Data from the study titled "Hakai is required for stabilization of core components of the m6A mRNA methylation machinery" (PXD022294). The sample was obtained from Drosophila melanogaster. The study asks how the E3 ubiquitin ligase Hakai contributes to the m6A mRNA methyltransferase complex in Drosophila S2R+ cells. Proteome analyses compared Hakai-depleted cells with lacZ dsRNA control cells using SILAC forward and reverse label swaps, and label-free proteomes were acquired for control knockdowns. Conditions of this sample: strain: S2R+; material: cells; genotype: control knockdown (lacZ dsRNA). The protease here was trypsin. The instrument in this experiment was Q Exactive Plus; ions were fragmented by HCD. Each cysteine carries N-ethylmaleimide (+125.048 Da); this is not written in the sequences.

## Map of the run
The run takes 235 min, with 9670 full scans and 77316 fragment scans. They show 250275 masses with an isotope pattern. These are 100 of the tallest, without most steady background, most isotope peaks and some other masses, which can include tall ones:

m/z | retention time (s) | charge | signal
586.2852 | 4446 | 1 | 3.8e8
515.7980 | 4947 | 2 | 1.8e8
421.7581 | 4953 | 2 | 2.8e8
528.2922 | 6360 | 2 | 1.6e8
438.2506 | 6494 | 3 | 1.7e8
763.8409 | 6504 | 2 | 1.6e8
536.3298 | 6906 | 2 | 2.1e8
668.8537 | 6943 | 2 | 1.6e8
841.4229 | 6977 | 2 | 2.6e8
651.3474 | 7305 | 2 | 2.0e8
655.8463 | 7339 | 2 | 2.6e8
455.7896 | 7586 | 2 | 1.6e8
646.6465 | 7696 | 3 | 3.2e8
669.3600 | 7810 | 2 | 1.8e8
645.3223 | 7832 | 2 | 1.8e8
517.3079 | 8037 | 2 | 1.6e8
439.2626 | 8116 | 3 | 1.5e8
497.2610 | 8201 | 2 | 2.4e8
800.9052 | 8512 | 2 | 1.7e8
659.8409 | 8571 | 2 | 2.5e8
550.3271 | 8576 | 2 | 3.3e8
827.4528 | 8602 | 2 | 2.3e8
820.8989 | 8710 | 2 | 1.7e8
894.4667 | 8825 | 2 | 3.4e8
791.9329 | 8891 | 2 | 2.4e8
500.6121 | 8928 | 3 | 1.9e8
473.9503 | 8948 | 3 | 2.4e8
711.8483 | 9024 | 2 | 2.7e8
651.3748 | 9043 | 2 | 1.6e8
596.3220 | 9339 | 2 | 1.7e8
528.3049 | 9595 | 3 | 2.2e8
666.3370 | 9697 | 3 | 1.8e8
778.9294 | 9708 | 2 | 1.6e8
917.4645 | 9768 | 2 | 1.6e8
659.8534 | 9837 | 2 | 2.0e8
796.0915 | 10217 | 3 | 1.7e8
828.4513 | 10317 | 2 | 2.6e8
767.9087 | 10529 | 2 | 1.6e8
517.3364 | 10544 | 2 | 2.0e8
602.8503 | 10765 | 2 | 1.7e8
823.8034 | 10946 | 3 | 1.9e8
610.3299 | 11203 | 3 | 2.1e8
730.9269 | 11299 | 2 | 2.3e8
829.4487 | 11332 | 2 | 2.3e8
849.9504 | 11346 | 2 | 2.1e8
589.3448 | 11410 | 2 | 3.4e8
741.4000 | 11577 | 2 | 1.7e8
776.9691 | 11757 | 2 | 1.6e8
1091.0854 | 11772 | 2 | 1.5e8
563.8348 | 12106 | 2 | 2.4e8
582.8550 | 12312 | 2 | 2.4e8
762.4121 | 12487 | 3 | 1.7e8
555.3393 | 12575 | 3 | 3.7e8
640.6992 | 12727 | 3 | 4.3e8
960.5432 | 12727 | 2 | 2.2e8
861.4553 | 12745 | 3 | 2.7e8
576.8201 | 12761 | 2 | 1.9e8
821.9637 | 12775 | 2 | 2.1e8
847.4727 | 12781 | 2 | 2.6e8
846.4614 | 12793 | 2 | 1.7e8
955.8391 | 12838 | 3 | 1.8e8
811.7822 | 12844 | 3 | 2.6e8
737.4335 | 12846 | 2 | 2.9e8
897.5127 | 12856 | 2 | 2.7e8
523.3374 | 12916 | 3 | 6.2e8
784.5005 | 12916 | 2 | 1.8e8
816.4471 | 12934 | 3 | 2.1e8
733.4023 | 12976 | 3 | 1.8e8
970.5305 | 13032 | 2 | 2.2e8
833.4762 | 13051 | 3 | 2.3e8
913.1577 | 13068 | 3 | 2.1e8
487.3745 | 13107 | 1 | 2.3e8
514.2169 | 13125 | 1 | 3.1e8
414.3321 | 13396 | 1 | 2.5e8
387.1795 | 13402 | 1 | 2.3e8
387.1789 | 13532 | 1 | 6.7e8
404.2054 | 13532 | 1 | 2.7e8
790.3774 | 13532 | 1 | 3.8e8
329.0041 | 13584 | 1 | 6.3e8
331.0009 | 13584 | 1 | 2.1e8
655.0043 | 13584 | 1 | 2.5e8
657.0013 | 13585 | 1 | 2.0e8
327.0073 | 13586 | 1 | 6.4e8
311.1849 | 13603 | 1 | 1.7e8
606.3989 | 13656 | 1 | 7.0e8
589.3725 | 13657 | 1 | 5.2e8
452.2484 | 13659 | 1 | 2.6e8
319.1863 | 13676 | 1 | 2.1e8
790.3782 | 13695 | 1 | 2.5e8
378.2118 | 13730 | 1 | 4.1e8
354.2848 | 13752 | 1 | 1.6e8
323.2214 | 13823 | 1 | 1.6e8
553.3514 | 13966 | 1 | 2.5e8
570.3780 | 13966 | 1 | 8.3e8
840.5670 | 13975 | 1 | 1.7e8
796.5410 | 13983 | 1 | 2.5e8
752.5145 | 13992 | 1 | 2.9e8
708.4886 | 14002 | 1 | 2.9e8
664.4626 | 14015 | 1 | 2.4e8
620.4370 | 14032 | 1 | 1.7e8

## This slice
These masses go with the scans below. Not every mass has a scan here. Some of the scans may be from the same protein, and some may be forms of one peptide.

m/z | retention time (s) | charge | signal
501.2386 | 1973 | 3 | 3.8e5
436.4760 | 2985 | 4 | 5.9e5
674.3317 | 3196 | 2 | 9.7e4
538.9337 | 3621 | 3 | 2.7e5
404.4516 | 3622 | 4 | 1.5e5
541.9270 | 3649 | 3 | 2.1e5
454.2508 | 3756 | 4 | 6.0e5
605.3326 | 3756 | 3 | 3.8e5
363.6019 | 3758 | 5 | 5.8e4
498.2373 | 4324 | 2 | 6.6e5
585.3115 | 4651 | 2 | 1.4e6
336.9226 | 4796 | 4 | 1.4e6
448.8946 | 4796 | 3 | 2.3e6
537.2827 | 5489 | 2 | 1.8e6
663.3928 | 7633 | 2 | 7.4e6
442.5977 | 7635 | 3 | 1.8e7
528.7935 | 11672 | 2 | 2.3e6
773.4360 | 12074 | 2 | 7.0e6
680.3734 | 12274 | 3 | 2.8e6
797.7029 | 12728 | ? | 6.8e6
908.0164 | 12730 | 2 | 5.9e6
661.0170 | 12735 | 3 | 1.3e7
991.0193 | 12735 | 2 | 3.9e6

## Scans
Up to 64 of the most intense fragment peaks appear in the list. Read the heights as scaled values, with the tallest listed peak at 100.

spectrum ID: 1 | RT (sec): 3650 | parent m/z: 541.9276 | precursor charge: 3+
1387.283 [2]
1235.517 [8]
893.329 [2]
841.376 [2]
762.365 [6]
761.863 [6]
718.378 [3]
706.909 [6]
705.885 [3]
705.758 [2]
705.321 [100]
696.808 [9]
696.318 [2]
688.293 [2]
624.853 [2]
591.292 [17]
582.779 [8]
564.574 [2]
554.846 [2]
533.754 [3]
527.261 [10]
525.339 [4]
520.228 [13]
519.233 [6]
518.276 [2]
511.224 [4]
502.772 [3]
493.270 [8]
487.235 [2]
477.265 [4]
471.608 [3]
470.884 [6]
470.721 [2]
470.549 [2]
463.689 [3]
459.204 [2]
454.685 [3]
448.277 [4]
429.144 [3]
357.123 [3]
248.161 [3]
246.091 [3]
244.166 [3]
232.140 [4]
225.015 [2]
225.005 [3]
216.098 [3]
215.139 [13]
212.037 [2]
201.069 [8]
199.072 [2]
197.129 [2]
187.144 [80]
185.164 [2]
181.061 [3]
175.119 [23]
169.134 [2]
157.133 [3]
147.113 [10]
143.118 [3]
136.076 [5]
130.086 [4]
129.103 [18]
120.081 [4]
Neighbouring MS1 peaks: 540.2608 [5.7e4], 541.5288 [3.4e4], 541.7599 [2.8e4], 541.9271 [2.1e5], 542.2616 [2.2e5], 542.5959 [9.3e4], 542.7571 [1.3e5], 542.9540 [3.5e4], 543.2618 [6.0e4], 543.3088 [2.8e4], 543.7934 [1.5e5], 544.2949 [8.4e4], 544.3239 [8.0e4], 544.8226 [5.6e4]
Peaks accounted for: {"175.119": "y1", "470.721": "y7++", "527.261": "y8++", "591.292": "y9++", "705.321": "y10++", "470.549": "y10+++", "761.863": "y11++", "215.139": "b2", "582.779": "y9-NH3++", "696.318": "y10-H2O++", "696.808": "y10-NH3++", "197.129": "b2-H2O", "187.144": "a2", "357.123": "int CQ", "762.365": "y11++ iso1"}
Best candidate: TLCQINNERHDR [0.95]

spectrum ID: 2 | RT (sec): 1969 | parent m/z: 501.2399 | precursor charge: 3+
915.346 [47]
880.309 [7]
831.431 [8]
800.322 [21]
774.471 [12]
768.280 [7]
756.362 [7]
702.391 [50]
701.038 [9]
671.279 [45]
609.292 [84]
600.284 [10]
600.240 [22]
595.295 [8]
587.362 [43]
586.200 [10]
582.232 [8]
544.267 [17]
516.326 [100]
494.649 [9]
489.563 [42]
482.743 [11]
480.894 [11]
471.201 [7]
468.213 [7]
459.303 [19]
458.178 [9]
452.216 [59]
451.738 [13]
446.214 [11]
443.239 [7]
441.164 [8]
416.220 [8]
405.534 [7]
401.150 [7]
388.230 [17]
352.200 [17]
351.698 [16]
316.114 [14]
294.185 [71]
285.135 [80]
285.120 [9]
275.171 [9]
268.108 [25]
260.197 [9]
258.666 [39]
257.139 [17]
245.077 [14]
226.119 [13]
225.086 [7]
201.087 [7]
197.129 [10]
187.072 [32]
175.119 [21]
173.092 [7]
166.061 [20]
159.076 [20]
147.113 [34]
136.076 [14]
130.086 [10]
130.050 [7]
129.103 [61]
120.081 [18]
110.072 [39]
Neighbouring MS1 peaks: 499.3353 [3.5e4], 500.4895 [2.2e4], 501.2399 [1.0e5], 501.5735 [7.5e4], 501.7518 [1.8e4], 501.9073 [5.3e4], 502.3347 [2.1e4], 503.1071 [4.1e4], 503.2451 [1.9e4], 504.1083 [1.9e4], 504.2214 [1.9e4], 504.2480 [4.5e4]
Peaks accounted for: {"147.113": "y1", "459.303": "y4", "516.326": "y5", "258.666": "y5++", "587.362": "y6", "294.185": "y6++", "702.391": "y7", "351.698": "y7++", "831.431": "y8", "416.220": "y8++", "451.738": "y9++", "609.292": "y12++", "452.216": "y13+++", "285.135": "b2", "471.201": "b4", "600.240": "b5", "671.279": "b6", "800.322": "b7", "915.346": "b8", "458.178": "b8++", "129.103": "y1-H2O", "130.086": "y1-NH3", "600.284": "y12-H2O++", "582.232": "b5-H2O", "257.139": "a2", "159.076": "int GE-CO", "173.092": "int EA-CO", "187.072": "int GE", "201.087": "int EA", "245.077": "int ED", "316.114": "int GEE", "110.072": "immonium H", "120.081": "immonium F"}
Best candidate: FHGEEAEDAGGVRK [0.99]

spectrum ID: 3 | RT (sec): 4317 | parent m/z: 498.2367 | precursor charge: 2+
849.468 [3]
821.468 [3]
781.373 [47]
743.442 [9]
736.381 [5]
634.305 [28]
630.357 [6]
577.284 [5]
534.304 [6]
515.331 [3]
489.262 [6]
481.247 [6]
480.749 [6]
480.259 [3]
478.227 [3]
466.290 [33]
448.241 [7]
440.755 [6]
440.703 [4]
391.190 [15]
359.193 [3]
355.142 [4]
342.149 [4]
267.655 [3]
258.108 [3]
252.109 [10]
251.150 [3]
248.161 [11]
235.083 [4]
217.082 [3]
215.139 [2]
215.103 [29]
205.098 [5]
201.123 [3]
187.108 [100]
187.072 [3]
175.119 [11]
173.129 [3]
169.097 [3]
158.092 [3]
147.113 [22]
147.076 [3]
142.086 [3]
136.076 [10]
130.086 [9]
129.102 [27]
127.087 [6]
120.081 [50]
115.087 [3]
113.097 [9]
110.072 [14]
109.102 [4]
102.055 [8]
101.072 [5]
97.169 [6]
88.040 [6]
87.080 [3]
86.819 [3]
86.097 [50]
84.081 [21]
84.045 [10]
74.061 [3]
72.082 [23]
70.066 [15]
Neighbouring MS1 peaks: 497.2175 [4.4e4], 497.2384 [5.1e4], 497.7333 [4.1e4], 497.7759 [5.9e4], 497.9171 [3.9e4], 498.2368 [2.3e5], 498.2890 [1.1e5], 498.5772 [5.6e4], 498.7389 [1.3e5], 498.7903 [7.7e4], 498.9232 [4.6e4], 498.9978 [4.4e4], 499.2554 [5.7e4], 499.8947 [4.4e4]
Peaks accounted for: {"147.113": "y1", "248.161": "y2", "448.241": "y4", "577.284": "y5", "634.305": "y6", "781.373": "y7", "391.190": "y7++", "215.103": "b2", "129.102": "y1-H2O", "130.086": "y1-NH3", "359.193": "y3-H2O", "88.040": "a1", "187.108": "a2", "187.072": "int GE", "205.098": "int FG", "258.108": "int GEA", "72.082": "immonium V", "74.061": "immonium T", "84.045": "immonium E-H2O", "84.081": "immonium K-NH3", "102.055": "immonium E", "120.081": "immonium F"}
Best candidate: DVFGEAETK [0.99]

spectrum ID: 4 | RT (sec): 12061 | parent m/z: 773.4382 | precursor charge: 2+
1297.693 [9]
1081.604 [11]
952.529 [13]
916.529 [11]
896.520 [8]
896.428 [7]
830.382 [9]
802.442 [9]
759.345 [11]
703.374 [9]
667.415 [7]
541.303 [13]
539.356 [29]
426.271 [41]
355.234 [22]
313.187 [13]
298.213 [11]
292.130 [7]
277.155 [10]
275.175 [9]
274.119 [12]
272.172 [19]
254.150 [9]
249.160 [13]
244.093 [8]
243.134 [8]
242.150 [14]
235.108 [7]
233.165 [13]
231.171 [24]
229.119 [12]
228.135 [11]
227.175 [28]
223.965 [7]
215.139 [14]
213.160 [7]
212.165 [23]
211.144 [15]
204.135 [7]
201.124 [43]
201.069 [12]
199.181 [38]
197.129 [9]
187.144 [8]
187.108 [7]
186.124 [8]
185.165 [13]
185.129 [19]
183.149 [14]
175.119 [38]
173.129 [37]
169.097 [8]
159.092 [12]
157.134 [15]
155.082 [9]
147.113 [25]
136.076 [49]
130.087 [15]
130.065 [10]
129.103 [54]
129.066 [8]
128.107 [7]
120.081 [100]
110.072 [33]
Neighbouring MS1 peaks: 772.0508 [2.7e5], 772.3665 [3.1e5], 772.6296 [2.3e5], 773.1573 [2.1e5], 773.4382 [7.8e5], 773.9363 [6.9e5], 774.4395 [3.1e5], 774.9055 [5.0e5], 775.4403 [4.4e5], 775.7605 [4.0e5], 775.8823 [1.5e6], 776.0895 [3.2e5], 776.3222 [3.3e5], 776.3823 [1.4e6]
Peaks accounted for: {"231.171": "y2", "227.175": "b2", "355.234": "b3", "426.271": "b4", "539.356": "b5", "667.415": "b6", "896.520": "b8", "1081.604": "b10", "213.160": "y2-H2O", "1297.693": "b12-H2O", "199.181": "a2", "274.119": "int GFS-H2O", "292.130": "int GFS", "313.187": "int LQA", "120.081": "immonium F"}
Best candidate: LLQAIQQTQGFSLV [0.99]

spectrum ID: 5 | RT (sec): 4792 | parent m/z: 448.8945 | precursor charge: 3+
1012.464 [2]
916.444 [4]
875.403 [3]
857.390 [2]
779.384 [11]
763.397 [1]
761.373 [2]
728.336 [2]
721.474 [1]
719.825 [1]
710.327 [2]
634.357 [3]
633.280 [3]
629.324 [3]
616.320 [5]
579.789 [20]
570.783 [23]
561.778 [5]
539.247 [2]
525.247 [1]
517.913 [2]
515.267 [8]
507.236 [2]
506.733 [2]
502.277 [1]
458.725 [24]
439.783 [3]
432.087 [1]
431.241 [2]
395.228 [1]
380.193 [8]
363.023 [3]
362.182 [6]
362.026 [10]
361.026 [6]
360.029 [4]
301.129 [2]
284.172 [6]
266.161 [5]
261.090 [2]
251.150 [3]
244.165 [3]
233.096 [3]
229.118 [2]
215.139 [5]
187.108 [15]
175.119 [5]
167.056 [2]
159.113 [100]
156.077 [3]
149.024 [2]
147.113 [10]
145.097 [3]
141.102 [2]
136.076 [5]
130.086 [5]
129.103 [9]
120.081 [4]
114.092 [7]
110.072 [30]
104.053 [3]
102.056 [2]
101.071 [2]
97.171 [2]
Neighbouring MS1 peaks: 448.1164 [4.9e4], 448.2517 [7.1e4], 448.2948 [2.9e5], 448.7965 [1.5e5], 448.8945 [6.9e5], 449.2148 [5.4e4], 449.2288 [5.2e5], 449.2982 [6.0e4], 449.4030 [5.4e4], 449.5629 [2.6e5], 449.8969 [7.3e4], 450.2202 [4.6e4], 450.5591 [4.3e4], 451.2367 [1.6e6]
Peaks accounted for: {"147.113": "y1", "284.172": "y2", "431.241": "y3", "502.277": "y4", "616.320": "y5", "779.384": "y6", "916.444": "y7", "458.725": "y7++", "515.267": "y8++", "579.789": "y9++", "629.324": "y10++", "187.108": "b2", "129.103": "y1-H2O", "130.086": "y1-NH3", "266.161": "y2-H2O", "570.783": "y9-H2O++", "159.113": "a2", "229.118": "int VE", "251.150": "int LH", "301.129": "int HY", "362.182": "int ELH-H2O", "380.193": "int ELH", "102.056": "immonium E", "110.072": "immonium H", "120.081": "immonium F", "136.076": "immonium Y"}
Best candidate: SVELHYNAFHK [0.99]

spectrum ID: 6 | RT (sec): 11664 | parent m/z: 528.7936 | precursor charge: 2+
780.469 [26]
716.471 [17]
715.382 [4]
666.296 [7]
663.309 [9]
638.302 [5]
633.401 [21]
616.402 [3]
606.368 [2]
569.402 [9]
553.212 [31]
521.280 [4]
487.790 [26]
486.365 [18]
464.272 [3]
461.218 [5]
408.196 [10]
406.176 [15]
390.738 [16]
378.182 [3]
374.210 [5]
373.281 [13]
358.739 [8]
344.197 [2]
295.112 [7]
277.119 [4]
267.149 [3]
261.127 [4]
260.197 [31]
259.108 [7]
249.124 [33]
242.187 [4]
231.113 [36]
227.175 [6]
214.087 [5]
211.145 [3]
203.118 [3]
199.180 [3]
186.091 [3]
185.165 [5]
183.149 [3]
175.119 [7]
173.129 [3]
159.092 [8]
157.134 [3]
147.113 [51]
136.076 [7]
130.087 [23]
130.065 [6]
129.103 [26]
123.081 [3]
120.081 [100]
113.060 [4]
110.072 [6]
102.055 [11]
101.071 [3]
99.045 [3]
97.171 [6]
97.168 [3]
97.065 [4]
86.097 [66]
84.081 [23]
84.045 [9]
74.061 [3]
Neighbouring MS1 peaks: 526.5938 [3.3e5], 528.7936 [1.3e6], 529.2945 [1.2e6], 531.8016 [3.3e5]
Peaks accounted for: {"147.113": "y1", "260.197": "y2", "373.281": "y3", "486.365": "y4", "633.401": "y5", "780.469": "y6", "390.738": "y6++", "464.272": "y7++", "277.119": "b2", "129.103": "y1-H2O", "130.087": "y1-NH3", "242.187": "y2-H2O", "569.402": "y5-CH4SO", "716.471": "y6-CH4SO", "358.739": "y6-CH4SO++", "259.108": "b2-H2O", "406.176": "b3-H2O", "553.212": "b4-H2O", "666.296": "b5-H2O", "102.055": "a1", "249.124": "a2", "199.180": "int LL-CO", "227.175": "int LL", "261.127": "int M(ox)L", "295.112": "int FM(ox)", "374.210": "int M(ox)LL", "408.196": "int FM(ox)L", "521.280": "int FM(ox)LL", "84.045": "immonium E-H2O", "84.081": "immonium K-NH3", "86.097": "immonium L/I", "120.081": "immonium F"}
Best candidate: EFFM(ox)LLLK [0.99]

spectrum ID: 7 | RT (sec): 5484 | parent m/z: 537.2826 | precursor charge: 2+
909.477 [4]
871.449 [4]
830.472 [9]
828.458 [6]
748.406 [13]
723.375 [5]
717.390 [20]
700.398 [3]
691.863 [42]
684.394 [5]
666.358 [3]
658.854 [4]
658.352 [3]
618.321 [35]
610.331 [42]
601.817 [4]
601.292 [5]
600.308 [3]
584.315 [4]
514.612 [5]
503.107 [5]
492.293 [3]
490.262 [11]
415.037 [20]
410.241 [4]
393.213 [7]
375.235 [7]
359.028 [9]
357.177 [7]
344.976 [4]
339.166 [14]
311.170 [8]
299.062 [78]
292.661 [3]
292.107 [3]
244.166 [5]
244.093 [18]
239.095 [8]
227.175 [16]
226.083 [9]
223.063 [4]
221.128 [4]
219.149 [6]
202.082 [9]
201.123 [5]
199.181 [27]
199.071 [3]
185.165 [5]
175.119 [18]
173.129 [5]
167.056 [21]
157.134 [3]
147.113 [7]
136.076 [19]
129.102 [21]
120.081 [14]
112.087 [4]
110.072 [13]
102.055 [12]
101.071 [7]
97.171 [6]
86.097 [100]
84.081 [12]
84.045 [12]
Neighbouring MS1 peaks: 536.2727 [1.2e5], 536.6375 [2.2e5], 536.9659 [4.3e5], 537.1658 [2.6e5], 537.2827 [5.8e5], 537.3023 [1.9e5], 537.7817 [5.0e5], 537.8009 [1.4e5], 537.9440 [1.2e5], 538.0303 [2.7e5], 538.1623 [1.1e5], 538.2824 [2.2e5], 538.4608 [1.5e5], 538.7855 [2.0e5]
Peaks accounted for: {"175.119": "y1", "375.235": "y3", "490.262": "y4", "618.321": "y5", "717.390": "y6", "830.472": "y7", "244.093": "b2", "357.177": "b3", "600.308": "y5-H2O", "601.292": "y5-NH3", "226.083": "b2-H2O", "339.166": "b3-H2O", "102.055": "a1", "84.045": "immonium E-H2O", "86.097": "immonium L/I", "101.071": "immonium Q", "112.087": "immonium R-NH3"}
Best candidate: ENLVQDSLR [0.99]

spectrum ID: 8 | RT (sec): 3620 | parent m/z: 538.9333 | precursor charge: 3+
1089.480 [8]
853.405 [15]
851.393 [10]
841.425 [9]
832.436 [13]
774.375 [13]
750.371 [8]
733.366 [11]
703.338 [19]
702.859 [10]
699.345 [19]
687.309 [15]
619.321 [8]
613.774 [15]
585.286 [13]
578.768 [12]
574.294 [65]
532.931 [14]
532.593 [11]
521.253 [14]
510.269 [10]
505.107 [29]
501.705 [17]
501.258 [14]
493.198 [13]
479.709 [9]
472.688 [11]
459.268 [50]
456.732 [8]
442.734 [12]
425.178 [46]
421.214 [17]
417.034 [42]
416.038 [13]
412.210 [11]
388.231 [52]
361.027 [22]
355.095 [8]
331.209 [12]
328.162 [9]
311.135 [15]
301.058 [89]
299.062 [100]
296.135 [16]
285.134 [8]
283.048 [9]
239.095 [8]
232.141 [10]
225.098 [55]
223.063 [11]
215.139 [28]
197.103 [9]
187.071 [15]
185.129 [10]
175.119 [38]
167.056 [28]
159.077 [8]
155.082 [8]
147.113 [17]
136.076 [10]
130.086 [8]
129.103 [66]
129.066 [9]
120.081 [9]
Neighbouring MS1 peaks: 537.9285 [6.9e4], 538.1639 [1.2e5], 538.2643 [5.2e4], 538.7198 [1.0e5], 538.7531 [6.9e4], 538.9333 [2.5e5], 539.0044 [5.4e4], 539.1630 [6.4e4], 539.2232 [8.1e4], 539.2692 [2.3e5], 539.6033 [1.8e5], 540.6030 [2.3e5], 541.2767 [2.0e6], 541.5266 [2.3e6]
Peaks accounted for: {"175.119": "y1", "331.209": "y3", "388.231": "y4", "459.268": "y5", "574.294": "y6", "703.338": "y7", "774.375": "y8", "1089.480": "y11", "613.774": "y12++", "687.309": "y13++", "841.425": "b7", "421.214": "b7++", "456.732": "b8++", "521.253": "b9++", "578.768": "b10++", "412.210": "b7-H2O++", "532.931": "p-H2O+++", "120.081": "immonium F"}
Best candidate: IKFHGEEAEDAGGVR [0.99]

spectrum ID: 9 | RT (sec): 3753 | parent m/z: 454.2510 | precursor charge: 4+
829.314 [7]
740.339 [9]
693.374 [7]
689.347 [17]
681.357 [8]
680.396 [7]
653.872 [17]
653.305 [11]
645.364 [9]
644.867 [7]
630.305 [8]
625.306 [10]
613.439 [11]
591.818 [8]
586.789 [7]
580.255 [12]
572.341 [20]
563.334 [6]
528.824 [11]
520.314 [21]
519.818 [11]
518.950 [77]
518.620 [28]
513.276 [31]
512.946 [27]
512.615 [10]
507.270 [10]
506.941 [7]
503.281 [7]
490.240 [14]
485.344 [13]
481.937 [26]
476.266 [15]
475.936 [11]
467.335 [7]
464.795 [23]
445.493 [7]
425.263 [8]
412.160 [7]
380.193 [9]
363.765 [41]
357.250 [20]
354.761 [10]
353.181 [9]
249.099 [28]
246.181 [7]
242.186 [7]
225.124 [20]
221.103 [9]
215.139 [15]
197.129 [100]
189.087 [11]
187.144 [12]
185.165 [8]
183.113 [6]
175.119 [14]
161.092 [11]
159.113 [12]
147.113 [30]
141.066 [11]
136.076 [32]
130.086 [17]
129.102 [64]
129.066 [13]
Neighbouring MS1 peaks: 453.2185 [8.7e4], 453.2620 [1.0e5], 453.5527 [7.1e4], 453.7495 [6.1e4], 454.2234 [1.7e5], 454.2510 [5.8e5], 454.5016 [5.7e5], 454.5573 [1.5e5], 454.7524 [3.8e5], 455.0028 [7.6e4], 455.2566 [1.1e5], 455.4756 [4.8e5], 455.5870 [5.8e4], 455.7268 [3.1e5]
Peaks accounted for: {"147.113": "y1", "357.250": "y3", "485.344": "y4", "613.439": "y5", "363.765": "y6++", "464.795": "y8++", "528.824": "y9++", "572.341": "y10++", "653.872": "y11++", "481.937": "y12+++", "129.102": "y1-H2O", "130.086": "y1-NH3", "242.186": "y2-H2O", "467.335": "y4-H2O", "519.818": "y9-H2O++", "520.314": "y9-NH3++", "563.334": "y10-H2O++", "644.867": "y11-H2O++", "645.364": "y11-NH3++", "225.124": "b2-H2O", "353.181": "b3-H2O", "490.240": "b4-H2O", "653.305": "b5-H2O", "740.339": "b6-H2O", "215.139": "a2", "136.076": "immonium Y"}
Best candidate: ELQHYSQSDLKKPLK [0.99]

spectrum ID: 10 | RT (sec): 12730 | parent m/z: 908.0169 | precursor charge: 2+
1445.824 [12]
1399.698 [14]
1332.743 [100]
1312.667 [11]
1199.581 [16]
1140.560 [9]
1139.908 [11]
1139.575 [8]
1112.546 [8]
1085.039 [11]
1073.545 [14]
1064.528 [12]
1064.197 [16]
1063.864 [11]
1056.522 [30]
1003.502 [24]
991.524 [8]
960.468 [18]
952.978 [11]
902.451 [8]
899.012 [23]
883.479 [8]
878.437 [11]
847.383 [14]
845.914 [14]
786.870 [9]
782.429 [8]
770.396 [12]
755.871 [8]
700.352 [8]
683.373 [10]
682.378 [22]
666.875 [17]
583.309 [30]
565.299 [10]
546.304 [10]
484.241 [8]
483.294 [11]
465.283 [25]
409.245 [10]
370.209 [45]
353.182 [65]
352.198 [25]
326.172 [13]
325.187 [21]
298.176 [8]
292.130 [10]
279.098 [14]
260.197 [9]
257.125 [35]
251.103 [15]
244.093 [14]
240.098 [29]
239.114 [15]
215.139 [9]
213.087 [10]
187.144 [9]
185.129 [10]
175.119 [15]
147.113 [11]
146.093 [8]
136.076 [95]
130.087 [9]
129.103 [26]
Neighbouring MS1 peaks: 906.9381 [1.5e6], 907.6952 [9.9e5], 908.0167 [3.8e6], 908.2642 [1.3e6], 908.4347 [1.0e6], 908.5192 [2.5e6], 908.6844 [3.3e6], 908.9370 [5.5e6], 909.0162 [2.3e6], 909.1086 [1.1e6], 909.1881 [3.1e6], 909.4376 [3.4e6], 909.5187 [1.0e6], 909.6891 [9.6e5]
Peaks accounted for: {"147.113": "y1", "260.197": "y2", "1332.743": "y11", "666.875": "y11++", "1445.824": "y12", "257.125": "b2", "370.209": "b3", "483.294": "b4", "129.103": "y1-H2O", "130.087": "y1-NH3", "239.114": "b2-H2O", "240.098": "b2-NH3", "352.198": "b3-H2O", "353.182": "b3-NH3", "465.283": "b4-H2O", "899.012": "p-H2O++", "136.076": "immonium Y"}
Best candidate: QQLLPYNTELEIILK [0.90]

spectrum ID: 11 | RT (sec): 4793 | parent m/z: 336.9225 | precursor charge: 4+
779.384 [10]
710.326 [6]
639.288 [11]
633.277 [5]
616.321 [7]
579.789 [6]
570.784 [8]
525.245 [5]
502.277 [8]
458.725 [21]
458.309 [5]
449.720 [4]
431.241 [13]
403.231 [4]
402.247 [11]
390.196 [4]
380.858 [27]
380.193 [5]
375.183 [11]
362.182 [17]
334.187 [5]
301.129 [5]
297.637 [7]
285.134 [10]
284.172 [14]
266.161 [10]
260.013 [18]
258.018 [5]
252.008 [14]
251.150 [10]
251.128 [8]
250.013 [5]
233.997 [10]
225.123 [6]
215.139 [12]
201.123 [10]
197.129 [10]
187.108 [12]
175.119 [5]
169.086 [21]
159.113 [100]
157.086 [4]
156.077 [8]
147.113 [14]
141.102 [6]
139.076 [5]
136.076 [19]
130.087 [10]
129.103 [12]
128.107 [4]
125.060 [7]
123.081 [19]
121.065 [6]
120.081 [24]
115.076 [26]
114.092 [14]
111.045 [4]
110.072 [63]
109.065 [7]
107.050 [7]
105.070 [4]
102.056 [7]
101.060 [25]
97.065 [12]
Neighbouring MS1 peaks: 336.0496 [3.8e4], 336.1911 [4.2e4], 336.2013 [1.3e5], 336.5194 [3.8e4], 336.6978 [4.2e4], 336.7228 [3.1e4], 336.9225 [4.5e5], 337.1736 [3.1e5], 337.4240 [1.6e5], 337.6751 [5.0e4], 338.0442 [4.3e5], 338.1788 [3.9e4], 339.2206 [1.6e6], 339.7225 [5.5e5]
Same neutral mass as scan 5, at another charge and at about the same time. Recurring here: that scan's y1, y2, y3, y4, y5, y6, y7++ and y9++.
Peaks accounted for: {"147.113": "y1", "284.172": "y2", "431.241": "y3", "502.277": "y4", "616.321": "y5", "779.384": "y6", "390.196": "y6++", "458.725": "y7++", "579.789": "y9++", "187.108": "b2", "129.103": "y1-H2O", "130.087": "y1-NH3", "266.161": "y2-H2O", "570.784": "y9-H2O++", "159.113": "a2", "251.150": "int LH", "285.134": "int FH", "301.129": "int HY", "362.182": "int ELH-H2O", "380.193": "int ELH", "102.056": "immonium E", "110.072": "immonium H", "120.081": "immonium F", "136.076": "immonium Y"}
Best candidate: SVELHYNAFHK [0.99]

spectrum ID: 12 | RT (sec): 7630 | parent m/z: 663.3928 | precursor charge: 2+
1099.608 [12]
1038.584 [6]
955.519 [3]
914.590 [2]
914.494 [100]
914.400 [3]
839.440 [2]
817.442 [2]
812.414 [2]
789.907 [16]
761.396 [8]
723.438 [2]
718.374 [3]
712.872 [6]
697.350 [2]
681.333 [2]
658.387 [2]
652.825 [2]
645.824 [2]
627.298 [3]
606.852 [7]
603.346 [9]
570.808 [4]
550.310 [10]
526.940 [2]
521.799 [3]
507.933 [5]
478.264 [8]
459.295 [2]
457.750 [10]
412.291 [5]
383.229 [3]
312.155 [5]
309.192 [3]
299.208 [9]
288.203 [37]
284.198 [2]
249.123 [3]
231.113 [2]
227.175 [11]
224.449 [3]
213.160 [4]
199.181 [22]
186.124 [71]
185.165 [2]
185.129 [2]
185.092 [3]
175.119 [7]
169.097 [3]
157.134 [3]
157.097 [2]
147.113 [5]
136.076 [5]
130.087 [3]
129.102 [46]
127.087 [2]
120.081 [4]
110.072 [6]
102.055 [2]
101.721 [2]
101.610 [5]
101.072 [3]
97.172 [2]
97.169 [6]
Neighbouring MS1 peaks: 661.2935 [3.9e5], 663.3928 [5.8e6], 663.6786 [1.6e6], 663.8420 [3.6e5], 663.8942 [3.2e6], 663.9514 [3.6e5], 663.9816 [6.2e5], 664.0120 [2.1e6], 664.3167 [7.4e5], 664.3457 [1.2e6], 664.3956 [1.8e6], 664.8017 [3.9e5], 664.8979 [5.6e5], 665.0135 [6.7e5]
Peaks accounted for: {"175.119": "y1", "288.203": "y2", "603.346": "y5", "718.374": "y6", "817.442": "y7", "914.494": "y8", "457.750": "y8++", "521.799": "y9++", "1099.608": "y10", "550.310": "y10++", "606.852": "y11++", "227.175": "b2", "284.198": "b3", "412.291": "b4", "723.438": "b7", "1038.584": "b10", "199.181": "a2", "186.124": "int GK", "299.208": "int LGK", "312.155": "int PVD", "627.298": "int PVDLSD"}
Best candidate: LLGKPVDLSDLR [0.99]

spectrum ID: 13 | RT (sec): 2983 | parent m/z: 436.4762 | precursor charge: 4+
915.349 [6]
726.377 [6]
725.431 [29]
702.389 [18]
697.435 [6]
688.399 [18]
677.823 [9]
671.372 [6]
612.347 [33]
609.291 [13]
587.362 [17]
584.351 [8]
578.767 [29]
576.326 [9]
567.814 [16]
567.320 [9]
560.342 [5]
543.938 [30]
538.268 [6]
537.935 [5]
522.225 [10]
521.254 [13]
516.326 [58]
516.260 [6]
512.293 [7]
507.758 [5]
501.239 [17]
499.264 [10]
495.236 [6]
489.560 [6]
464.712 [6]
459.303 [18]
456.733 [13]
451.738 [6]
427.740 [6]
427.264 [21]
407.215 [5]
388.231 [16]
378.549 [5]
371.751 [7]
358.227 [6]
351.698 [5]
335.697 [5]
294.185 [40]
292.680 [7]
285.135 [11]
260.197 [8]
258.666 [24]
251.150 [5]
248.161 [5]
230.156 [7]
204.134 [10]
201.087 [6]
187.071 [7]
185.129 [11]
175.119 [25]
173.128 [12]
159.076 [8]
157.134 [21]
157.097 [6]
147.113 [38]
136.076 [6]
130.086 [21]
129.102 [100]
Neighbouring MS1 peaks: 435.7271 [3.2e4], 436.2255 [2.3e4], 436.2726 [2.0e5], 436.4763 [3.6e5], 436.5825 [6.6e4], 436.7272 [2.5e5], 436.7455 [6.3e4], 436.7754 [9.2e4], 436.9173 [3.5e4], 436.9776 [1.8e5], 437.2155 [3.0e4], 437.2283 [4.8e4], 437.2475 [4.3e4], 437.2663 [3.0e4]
Relative to scan 8, this peptide measures about 128.10 Da heavier. Shared peaks include that scan's b8++, b9++ and b10++. Shifted by that mass, divided by the ion's charge: scan 8's y3 to 459.303 (y4 here), y4 to 516.326 (y5 here), y5 to 587.362 (y6 here), y6 to 702.389 (y7 here), y12++ to 677.823 (y13++ here).
Peaks accounted for: {"147.113": "y1", "459.303": "y4", "230.156": "y4++", "516.326": "y5", "258.666": "y5++", "587.362": "y6", "294.185": "y6++", "702.389": "y7", "351.698": "y7++", "451.738": "y9++", "516.260": "y10++", "609.291": "y12++", "677.823": "y13++", "501.239": "y14+++", "543.938": "y15+++", "456.733": "b8++", "521.254": "b9++", "578.767": "b10++", "129.102": "y1-H2O", "130.086": "y1-NH3", "407.215": "y8-H2O++", "157.097": "int GV", "159.076": "int GE-CO", "187.071": "int GE", "201.087": "int EA", "285.135": "int FH"}
Best candidate: IKFHGEEAEDAGGVRK [0.99]

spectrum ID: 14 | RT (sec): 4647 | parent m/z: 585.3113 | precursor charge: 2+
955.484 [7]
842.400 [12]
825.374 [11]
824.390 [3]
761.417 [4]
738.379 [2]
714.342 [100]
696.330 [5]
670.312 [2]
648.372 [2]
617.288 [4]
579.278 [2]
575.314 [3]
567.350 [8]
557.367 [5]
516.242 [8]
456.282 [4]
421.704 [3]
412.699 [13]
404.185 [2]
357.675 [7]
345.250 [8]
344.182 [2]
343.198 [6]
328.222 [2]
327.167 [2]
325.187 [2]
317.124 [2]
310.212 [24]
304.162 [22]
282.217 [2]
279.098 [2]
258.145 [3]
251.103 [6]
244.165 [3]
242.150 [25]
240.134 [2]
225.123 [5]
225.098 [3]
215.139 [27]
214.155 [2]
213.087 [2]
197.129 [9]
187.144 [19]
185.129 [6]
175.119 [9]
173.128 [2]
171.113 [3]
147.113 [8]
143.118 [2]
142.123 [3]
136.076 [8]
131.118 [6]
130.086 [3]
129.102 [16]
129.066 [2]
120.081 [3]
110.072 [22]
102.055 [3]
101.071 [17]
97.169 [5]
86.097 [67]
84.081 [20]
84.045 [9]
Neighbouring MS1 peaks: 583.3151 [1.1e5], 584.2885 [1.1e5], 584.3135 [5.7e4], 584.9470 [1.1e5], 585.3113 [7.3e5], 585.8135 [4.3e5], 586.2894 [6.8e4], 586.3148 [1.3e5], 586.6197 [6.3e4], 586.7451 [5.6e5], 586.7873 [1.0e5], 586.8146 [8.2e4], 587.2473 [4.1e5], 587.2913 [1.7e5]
Peaks accounted for: {"175.119": "y1", "304.162": "y2", "516.242": "y4", "617.288": "y5", "714.342": "y6", "357.675": "y6++", "842.400": "y7", "421.704": "y7++", "955.484": "y8", "215.139": "b2", "328.222": "b3", "456.282": "b4", "696.330": "y6-H2O", "824.390": "y7-H2O", "825.374": "y7-NH3", "412.699": "y7-H2O++", "197.129": "b2-H2O", "310.212": "b3-H2O", "187.144": "a2", "213.087": "int PD", "214.155": "int IQ-CO", "242.150": "int IQ", "325.187": "int TIQ-H2O", "327.167": "int QPT", "343.198": "int TIQ", "84.045": "immonium E-H2O", "86.097": "immonium L/I", "101.071": "immonium Q", "102.055": "immonium E"}
Best candidate: LTIQPTPDER [0.99]

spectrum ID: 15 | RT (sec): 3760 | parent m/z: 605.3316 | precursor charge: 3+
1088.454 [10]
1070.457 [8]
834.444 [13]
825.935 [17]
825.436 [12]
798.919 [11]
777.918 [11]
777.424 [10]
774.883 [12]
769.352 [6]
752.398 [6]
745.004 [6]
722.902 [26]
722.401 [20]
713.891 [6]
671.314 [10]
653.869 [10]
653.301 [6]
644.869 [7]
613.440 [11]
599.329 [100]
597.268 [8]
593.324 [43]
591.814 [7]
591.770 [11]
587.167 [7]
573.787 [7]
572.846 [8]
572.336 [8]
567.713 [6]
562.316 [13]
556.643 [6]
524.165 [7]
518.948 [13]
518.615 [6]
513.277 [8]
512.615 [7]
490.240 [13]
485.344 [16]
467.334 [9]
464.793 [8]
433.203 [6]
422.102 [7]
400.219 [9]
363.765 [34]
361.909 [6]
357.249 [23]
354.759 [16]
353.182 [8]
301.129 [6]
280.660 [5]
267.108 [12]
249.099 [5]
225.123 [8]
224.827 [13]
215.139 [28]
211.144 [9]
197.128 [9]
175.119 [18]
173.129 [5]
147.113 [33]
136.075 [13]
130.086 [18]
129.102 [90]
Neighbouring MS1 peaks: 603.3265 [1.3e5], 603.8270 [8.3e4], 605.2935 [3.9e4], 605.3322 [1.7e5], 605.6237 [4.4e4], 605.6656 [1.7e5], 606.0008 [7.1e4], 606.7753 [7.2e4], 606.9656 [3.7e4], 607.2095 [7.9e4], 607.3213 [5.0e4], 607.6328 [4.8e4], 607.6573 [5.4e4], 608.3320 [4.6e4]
Same neutral mass as scan 9, at another charge and at about the same time. Recurring here: scan 9's y1, y3, y4, y5, y6++, y8++, y10++ and y11++.
Peaks accounted for: {"147.113": "y1", "357.249": "y3", "485.344": "y4", "613.440": "y5", "363.765": "y6++", "464.793": "y8++", "572.336": "y10++", "653.869": "y11++", "722.401": "y12++", "562.316": "y14+++", "671.314": "b5", "1088.454": "b9", "834.444": "b14++", "129.102": "y1-H2O", "130.086": "y1-NH3", "467.334": "y4-H2O", "644.869": "y11-H2O++", "713.891": "y12-NH3++", "777.424": "y13-H2O++", "777.918": "y13-NH3++", "225.123": "b2-H2O", "353.182": "b3-H2O", "490.240": "b4-H2O", "653.301": "b5-H2O", "1070.457": "b9-H2O", "825.436": "b14-H2O++", "825.935": "b14-NH3++", "215.139": "a2", "599.329": "p-H2O+++", "211.144": "int PL", "301.129": "int HY", "136.075": "immonium Y", "722.902": "y12++ iso1"}
Best candidate: ELQHYSQSDLKKPLK [0.99]

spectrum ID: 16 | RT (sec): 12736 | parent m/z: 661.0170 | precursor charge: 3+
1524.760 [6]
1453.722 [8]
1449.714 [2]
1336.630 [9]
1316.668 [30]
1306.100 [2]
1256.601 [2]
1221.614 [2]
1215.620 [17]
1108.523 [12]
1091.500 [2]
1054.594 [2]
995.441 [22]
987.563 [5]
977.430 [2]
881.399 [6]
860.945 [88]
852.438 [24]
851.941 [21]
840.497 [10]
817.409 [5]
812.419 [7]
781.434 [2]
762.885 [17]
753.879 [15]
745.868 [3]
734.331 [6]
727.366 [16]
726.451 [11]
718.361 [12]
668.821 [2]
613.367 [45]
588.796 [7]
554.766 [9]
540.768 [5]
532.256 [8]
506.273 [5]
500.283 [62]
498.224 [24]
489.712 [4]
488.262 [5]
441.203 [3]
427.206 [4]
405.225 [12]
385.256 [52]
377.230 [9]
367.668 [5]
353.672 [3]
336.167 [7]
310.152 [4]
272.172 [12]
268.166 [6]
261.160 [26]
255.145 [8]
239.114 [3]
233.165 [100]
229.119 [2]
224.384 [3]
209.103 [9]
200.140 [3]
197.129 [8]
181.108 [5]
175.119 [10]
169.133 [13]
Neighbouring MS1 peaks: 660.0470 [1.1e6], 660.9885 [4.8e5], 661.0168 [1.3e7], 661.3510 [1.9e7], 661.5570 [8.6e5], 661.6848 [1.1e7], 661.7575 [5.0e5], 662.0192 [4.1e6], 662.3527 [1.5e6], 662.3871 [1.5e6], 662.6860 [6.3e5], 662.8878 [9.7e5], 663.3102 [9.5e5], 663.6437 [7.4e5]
Peaks accounted for: {"175.119": "y1", "272.172": "y2", "385.256": "y3", "500.283": "y4", "613.367": "y5", "726.451": "y6", "840.497": "y7", "987.563": "y8", "1215.620": "y9", "1316.668": "y10", "1453.722": "y11", "727.366": "y11++", "1524.760": "y12", "762.885": "y12++", "812.419": "y13++", "860.945": "y14++", "261.160": "b2", "255.145": "y2-NH3", "718.361": "y11-H2O++", "753.879": "y12-H2O++", "851.941": "y14-H2O++", "852.438": "y14-NH3++", "233.165": "a2", "169.133": "int PV-CO", "181.108": "int AH-CO", "197.129": "int PV", "209.103": "int AH", "229.119": "int LD", "239.114": "int HT", "268.166": "int PVA", "310.152": "int AHT", "405.225": "int PVAH", "506.273": "int PVAHT", "734.331": "int PVAHTC"}
Best candidate: FLPVAHTCFNLLDLPR [0.99]

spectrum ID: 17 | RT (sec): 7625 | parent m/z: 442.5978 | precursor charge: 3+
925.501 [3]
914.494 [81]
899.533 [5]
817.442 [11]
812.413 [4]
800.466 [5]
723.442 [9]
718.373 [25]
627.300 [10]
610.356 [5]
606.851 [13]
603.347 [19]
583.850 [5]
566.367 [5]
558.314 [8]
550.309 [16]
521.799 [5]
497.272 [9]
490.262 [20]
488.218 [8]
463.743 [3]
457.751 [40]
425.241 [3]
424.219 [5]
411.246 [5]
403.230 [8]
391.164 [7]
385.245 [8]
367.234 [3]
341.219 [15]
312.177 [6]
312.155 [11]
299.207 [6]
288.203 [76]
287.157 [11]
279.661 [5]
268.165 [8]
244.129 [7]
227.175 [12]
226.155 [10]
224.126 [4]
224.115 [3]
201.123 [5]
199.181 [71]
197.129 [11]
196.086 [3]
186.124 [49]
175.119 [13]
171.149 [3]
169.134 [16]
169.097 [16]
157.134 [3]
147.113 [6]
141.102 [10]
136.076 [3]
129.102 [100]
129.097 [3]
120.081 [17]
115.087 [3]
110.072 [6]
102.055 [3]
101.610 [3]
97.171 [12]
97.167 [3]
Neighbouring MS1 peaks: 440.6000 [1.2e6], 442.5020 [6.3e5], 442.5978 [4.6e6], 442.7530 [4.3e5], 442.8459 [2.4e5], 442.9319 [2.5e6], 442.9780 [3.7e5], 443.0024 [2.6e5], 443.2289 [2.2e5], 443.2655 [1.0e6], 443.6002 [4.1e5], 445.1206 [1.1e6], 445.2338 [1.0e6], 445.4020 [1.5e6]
The same neutral mass as scan 12, in a different charge state and at about the same time. The peaks in common include that scan's y5, y6, y7, y8, y8++, y9++, y10++ and y11++.
Peaks accounted for: {"175.119": "y1", "288.203": "y2", "403.230": "y3", "490.262": "y4", "603.347": "y5", "718.373": "y6", "817.442": "y7", "914.494": "y8", "457.751": "y8++", "521.799": "y9++", "550.309": "y10++", "606.851": "y11++", "227.175": "b2", "723.442": "b7", "199.181": "a2", "169.134": "int PV-CO", "186.124": "int GK", "197.129": "int PV", "201.123": "int LS", "226.155": "int KP", "299.207": "int LGK", "312.155": "int PVD", "425.241": "int PVDL", "627.300": "int PVDLSD"}
Best candidate: LLGKPVDLSDLR [0.99]

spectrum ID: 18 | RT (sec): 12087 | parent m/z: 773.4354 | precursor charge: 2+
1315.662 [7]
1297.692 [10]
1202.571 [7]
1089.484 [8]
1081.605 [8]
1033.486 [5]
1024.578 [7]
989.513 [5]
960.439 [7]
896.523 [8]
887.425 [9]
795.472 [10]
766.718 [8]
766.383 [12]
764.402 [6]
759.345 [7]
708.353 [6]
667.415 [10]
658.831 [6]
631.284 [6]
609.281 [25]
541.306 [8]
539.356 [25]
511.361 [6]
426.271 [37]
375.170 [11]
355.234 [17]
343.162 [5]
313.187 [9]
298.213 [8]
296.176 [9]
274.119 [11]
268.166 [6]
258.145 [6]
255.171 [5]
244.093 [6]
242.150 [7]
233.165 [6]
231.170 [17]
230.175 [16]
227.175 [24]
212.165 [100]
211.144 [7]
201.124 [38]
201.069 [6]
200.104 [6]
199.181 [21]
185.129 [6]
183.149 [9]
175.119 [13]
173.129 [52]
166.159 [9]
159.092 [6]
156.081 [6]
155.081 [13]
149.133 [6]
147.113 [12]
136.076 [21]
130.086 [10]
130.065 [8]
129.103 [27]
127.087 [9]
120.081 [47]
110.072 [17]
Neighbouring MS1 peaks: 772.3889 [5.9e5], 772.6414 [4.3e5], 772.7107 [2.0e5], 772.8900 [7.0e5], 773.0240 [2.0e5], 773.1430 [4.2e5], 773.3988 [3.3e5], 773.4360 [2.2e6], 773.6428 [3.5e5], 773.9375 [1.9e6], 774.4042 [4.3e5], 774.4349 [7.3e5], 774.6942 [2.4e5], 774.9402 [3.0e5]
The same precursor as scan 4 and at about the same time. Shared peaks include that scan's b2, b3, b4, b5, b6, b8, b10 and y2.
Peaks accounted for: {"231.170": "y2", "227.175": "b2", "355.234": "b3", "426.271": "b4", "539.356": "b5", "667.415": "b6", "795.472": "b7", "896.523": "b8", "1024.578": "b9", "1081.605": "b10", "989.513": "y9-H2O", "1297.692": "b12-H2O", "199.181": "a2", "511.361": "a5", "313.187": "int LQA", "120.081": "immonium F"}
Best candidate: LLQAIQQTQGFSLV [0.99]

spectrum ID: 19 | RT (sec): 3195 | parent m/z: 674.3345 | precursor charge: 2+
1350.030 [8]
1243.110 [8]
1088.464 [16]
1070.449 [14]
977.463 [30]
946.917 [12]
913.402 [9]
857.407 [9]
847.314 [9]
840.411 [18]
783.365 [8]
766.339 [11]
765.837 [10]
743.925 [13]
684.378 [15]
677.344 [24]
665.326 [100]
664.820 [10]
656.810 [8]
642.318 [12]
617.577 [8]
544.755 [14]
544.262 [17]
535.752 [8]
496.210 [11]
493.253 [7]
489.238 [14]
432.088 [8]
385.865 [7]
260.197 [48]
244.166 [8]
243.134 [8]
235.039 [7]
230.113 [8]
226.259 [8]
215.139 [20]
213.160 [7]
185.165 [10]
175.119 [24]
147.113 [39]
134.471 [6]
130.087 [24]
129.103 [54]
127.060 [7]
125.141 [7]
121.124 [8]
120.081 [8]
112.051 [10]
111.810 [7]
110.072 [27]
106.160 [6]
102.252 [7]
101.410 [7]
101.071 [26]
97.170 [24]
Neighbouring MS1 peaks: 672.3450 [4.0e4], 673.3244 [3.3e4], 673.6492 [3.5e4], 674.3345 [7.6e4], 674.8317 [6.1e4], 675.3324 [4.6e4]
Relative to scan 15, this peptide measures about 466.32 Da lighter. Recurring here: scan 15's b9 and y1. Moved by the same mass, divided by the ion's charge: scan 15's y12++ to 489.238 (y8++ here).
Peaks accounted for: {"147.113": "y1", "260.197": "y2", "677.344": "y6", "840.411": "y7", "977.463": "y8", "489.238": "y8++", "243.134": "b2", "1088.464": "b9", "129.103": "y1-H2O", "130.087": "y1-NH3", "544.262": "y9-H2O++", "544.755": "y9-NH3++", "1070.449": "b9-H2O", "215.139": "a2", "665.326": "p-H2O++", "101.071": "immonium Q", "110.072": "immonium H"}
Best candidate: ELQHYSQSDLK [0.80]

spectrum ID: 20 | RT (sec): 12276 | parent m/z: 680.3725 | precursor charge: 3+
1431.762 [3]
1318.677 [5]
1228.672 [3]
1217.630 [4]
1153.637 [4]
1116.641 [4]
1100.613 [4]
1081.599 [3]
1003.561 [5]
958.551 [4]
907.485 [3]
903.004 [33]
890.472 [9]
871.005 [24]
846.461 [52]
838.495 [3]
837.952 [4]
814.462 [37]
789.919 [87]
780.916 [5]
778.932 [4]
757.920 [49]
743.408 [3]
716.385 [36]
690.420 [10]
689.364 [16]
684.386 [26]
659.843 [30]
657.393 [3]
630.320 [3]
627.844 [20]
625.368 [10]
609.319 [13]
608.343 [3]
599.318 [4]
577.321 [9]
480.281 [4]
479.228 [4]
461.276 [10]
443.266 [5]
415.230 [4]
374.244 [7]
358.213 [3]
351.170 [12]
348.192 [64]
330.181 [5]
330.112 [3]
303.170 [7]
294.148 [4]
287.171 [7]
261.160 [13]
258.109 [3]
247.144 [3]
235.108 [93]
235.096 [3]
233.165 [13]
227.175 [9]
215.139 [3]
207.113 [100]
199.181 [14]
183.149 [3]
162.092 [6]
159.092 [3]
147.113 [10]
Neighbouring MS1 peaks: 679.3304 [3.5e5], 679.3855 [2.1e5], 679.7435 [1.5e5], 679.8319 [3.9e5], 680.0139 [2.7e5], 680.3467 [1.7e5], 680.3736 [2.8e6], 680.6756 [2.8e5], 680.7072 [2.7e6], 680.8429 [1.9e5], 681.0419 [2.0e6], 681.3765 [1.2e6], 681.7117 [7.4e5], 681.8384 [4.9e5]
Peaks accounted for: {"147.113": "y1", "294.148": "y2", "351.170": "y3", "479.228": "y4", "689.364": "y6", "958.551": "y8", "1217.630": "y11", "609.319": "y11++", "1318.677": "y12", "659.843": "y12++", "1431.762": "y13", "716.385": "y13++", "789.919": "y14++", "846.461": "y15++", "903.004": "y16++", "235.108": "b2", "348.192": "b3", "461.276": "b4", "608.343": "b5", "287.171": "y3-CH4SO", "415.230": "y4-CH4SO", "625.368": "y6-CH4SO", "1153.637": "y11-CH4SO", "577.321": "y11-CH4SO++", "627.844": "y12-CH4SO++", "684.386": "y13-CH4SO++", "757.920": "y14-CH4SO++", "780.916": "y14-H2O++", "814.462": "y15-CH4SO++", "837.952": "y15-NH3++", "871.005": "y16-CH4SO++", "330.181": "b3-H2O", "443.266": "b4-H2O", "207.113": "a2", "199.181": "int LL-CO", "215.139": "int LT", "227.175": "int LL", "233.165": "int FL-CO", "261.160": "int FL", "374.244": "int FLL"}
Best candidate: SFLLFLTGSDRIPIQGM(ox)K [0.99]

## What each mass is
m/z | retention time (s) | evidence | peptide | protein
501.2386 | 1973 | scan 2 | FHGEEAEDAGGVRK | Herc4
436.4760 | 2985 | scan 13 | IKFHGEEAEDAGGVRK | Herc4
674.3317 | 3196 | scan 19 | ELQHYSQSDLK (uncertain) | Herc4, if the peptide is right
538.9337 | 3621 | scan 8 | IKFHGEEAEDAGGVR | Herc4
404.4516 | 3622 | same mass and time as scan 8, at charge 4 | IKFHGEEAEDAGGVR | Herc4
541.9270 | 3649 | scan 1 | TLCQINNERHDR | Herc4
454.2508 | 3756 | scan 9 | ELQHYSQSDLKKPLK | Herc4
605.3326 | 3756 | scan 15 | ELQHYSQSDLKKPLK | Herc4
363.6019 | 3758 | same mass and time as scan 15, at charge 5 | ELQHYSQSDLKKPLK | Herc4
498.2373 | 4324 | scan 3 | DVFGEAETK | Herc4
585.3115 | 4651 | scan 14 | LTIQPTPDER | Herc4
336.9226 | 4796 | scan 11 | SVELHYNAFHK | Herc4
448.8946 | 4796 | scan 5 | SVELHYNAFHK | Herc4
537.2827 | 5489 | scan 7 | ENLVQDSLR | Herc4
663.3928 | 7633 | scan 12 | LLGKPVDLSDLR | Herc4
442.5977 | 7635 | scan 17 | LLGKPVDLSDLR | Herc4
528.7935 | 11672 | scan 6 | EFFM(ox)LLLK | Herc4
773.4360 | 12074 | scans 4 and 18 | LLQAIQQTQGFSLV | Herc4
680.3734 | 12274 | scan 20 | SFLLFLTGSDRIPIQGM(ox)K | Herc4
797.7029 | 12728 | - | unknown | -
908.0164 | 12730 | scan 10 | QQLLPYNTELEIILK | Herc4
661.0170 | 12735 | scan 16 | FLPVAHTCFNLLDLPR | Herc4
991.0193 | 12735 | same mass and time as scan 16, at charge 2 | FLPVAHTCFNLLDLPR | Herc4

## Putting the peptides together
- Scans 1, 2, 3, 4, 5, 6, 7, 8, 9, 10, 11, 12, 13, 14, 15, 16, 17, 18 and 20: 15 peptides of HECT and RLD domain containing E3 ubiquitin ligase 4, isoform C (Herc4, E8NHA2). These scans cover residues 602-616, 620-631, 722-769, 830-841, 875-883, 914-924, 992-1009, 1013-1038 and 1049-1062 of its 1062 residues. Scan 19 may belong here too.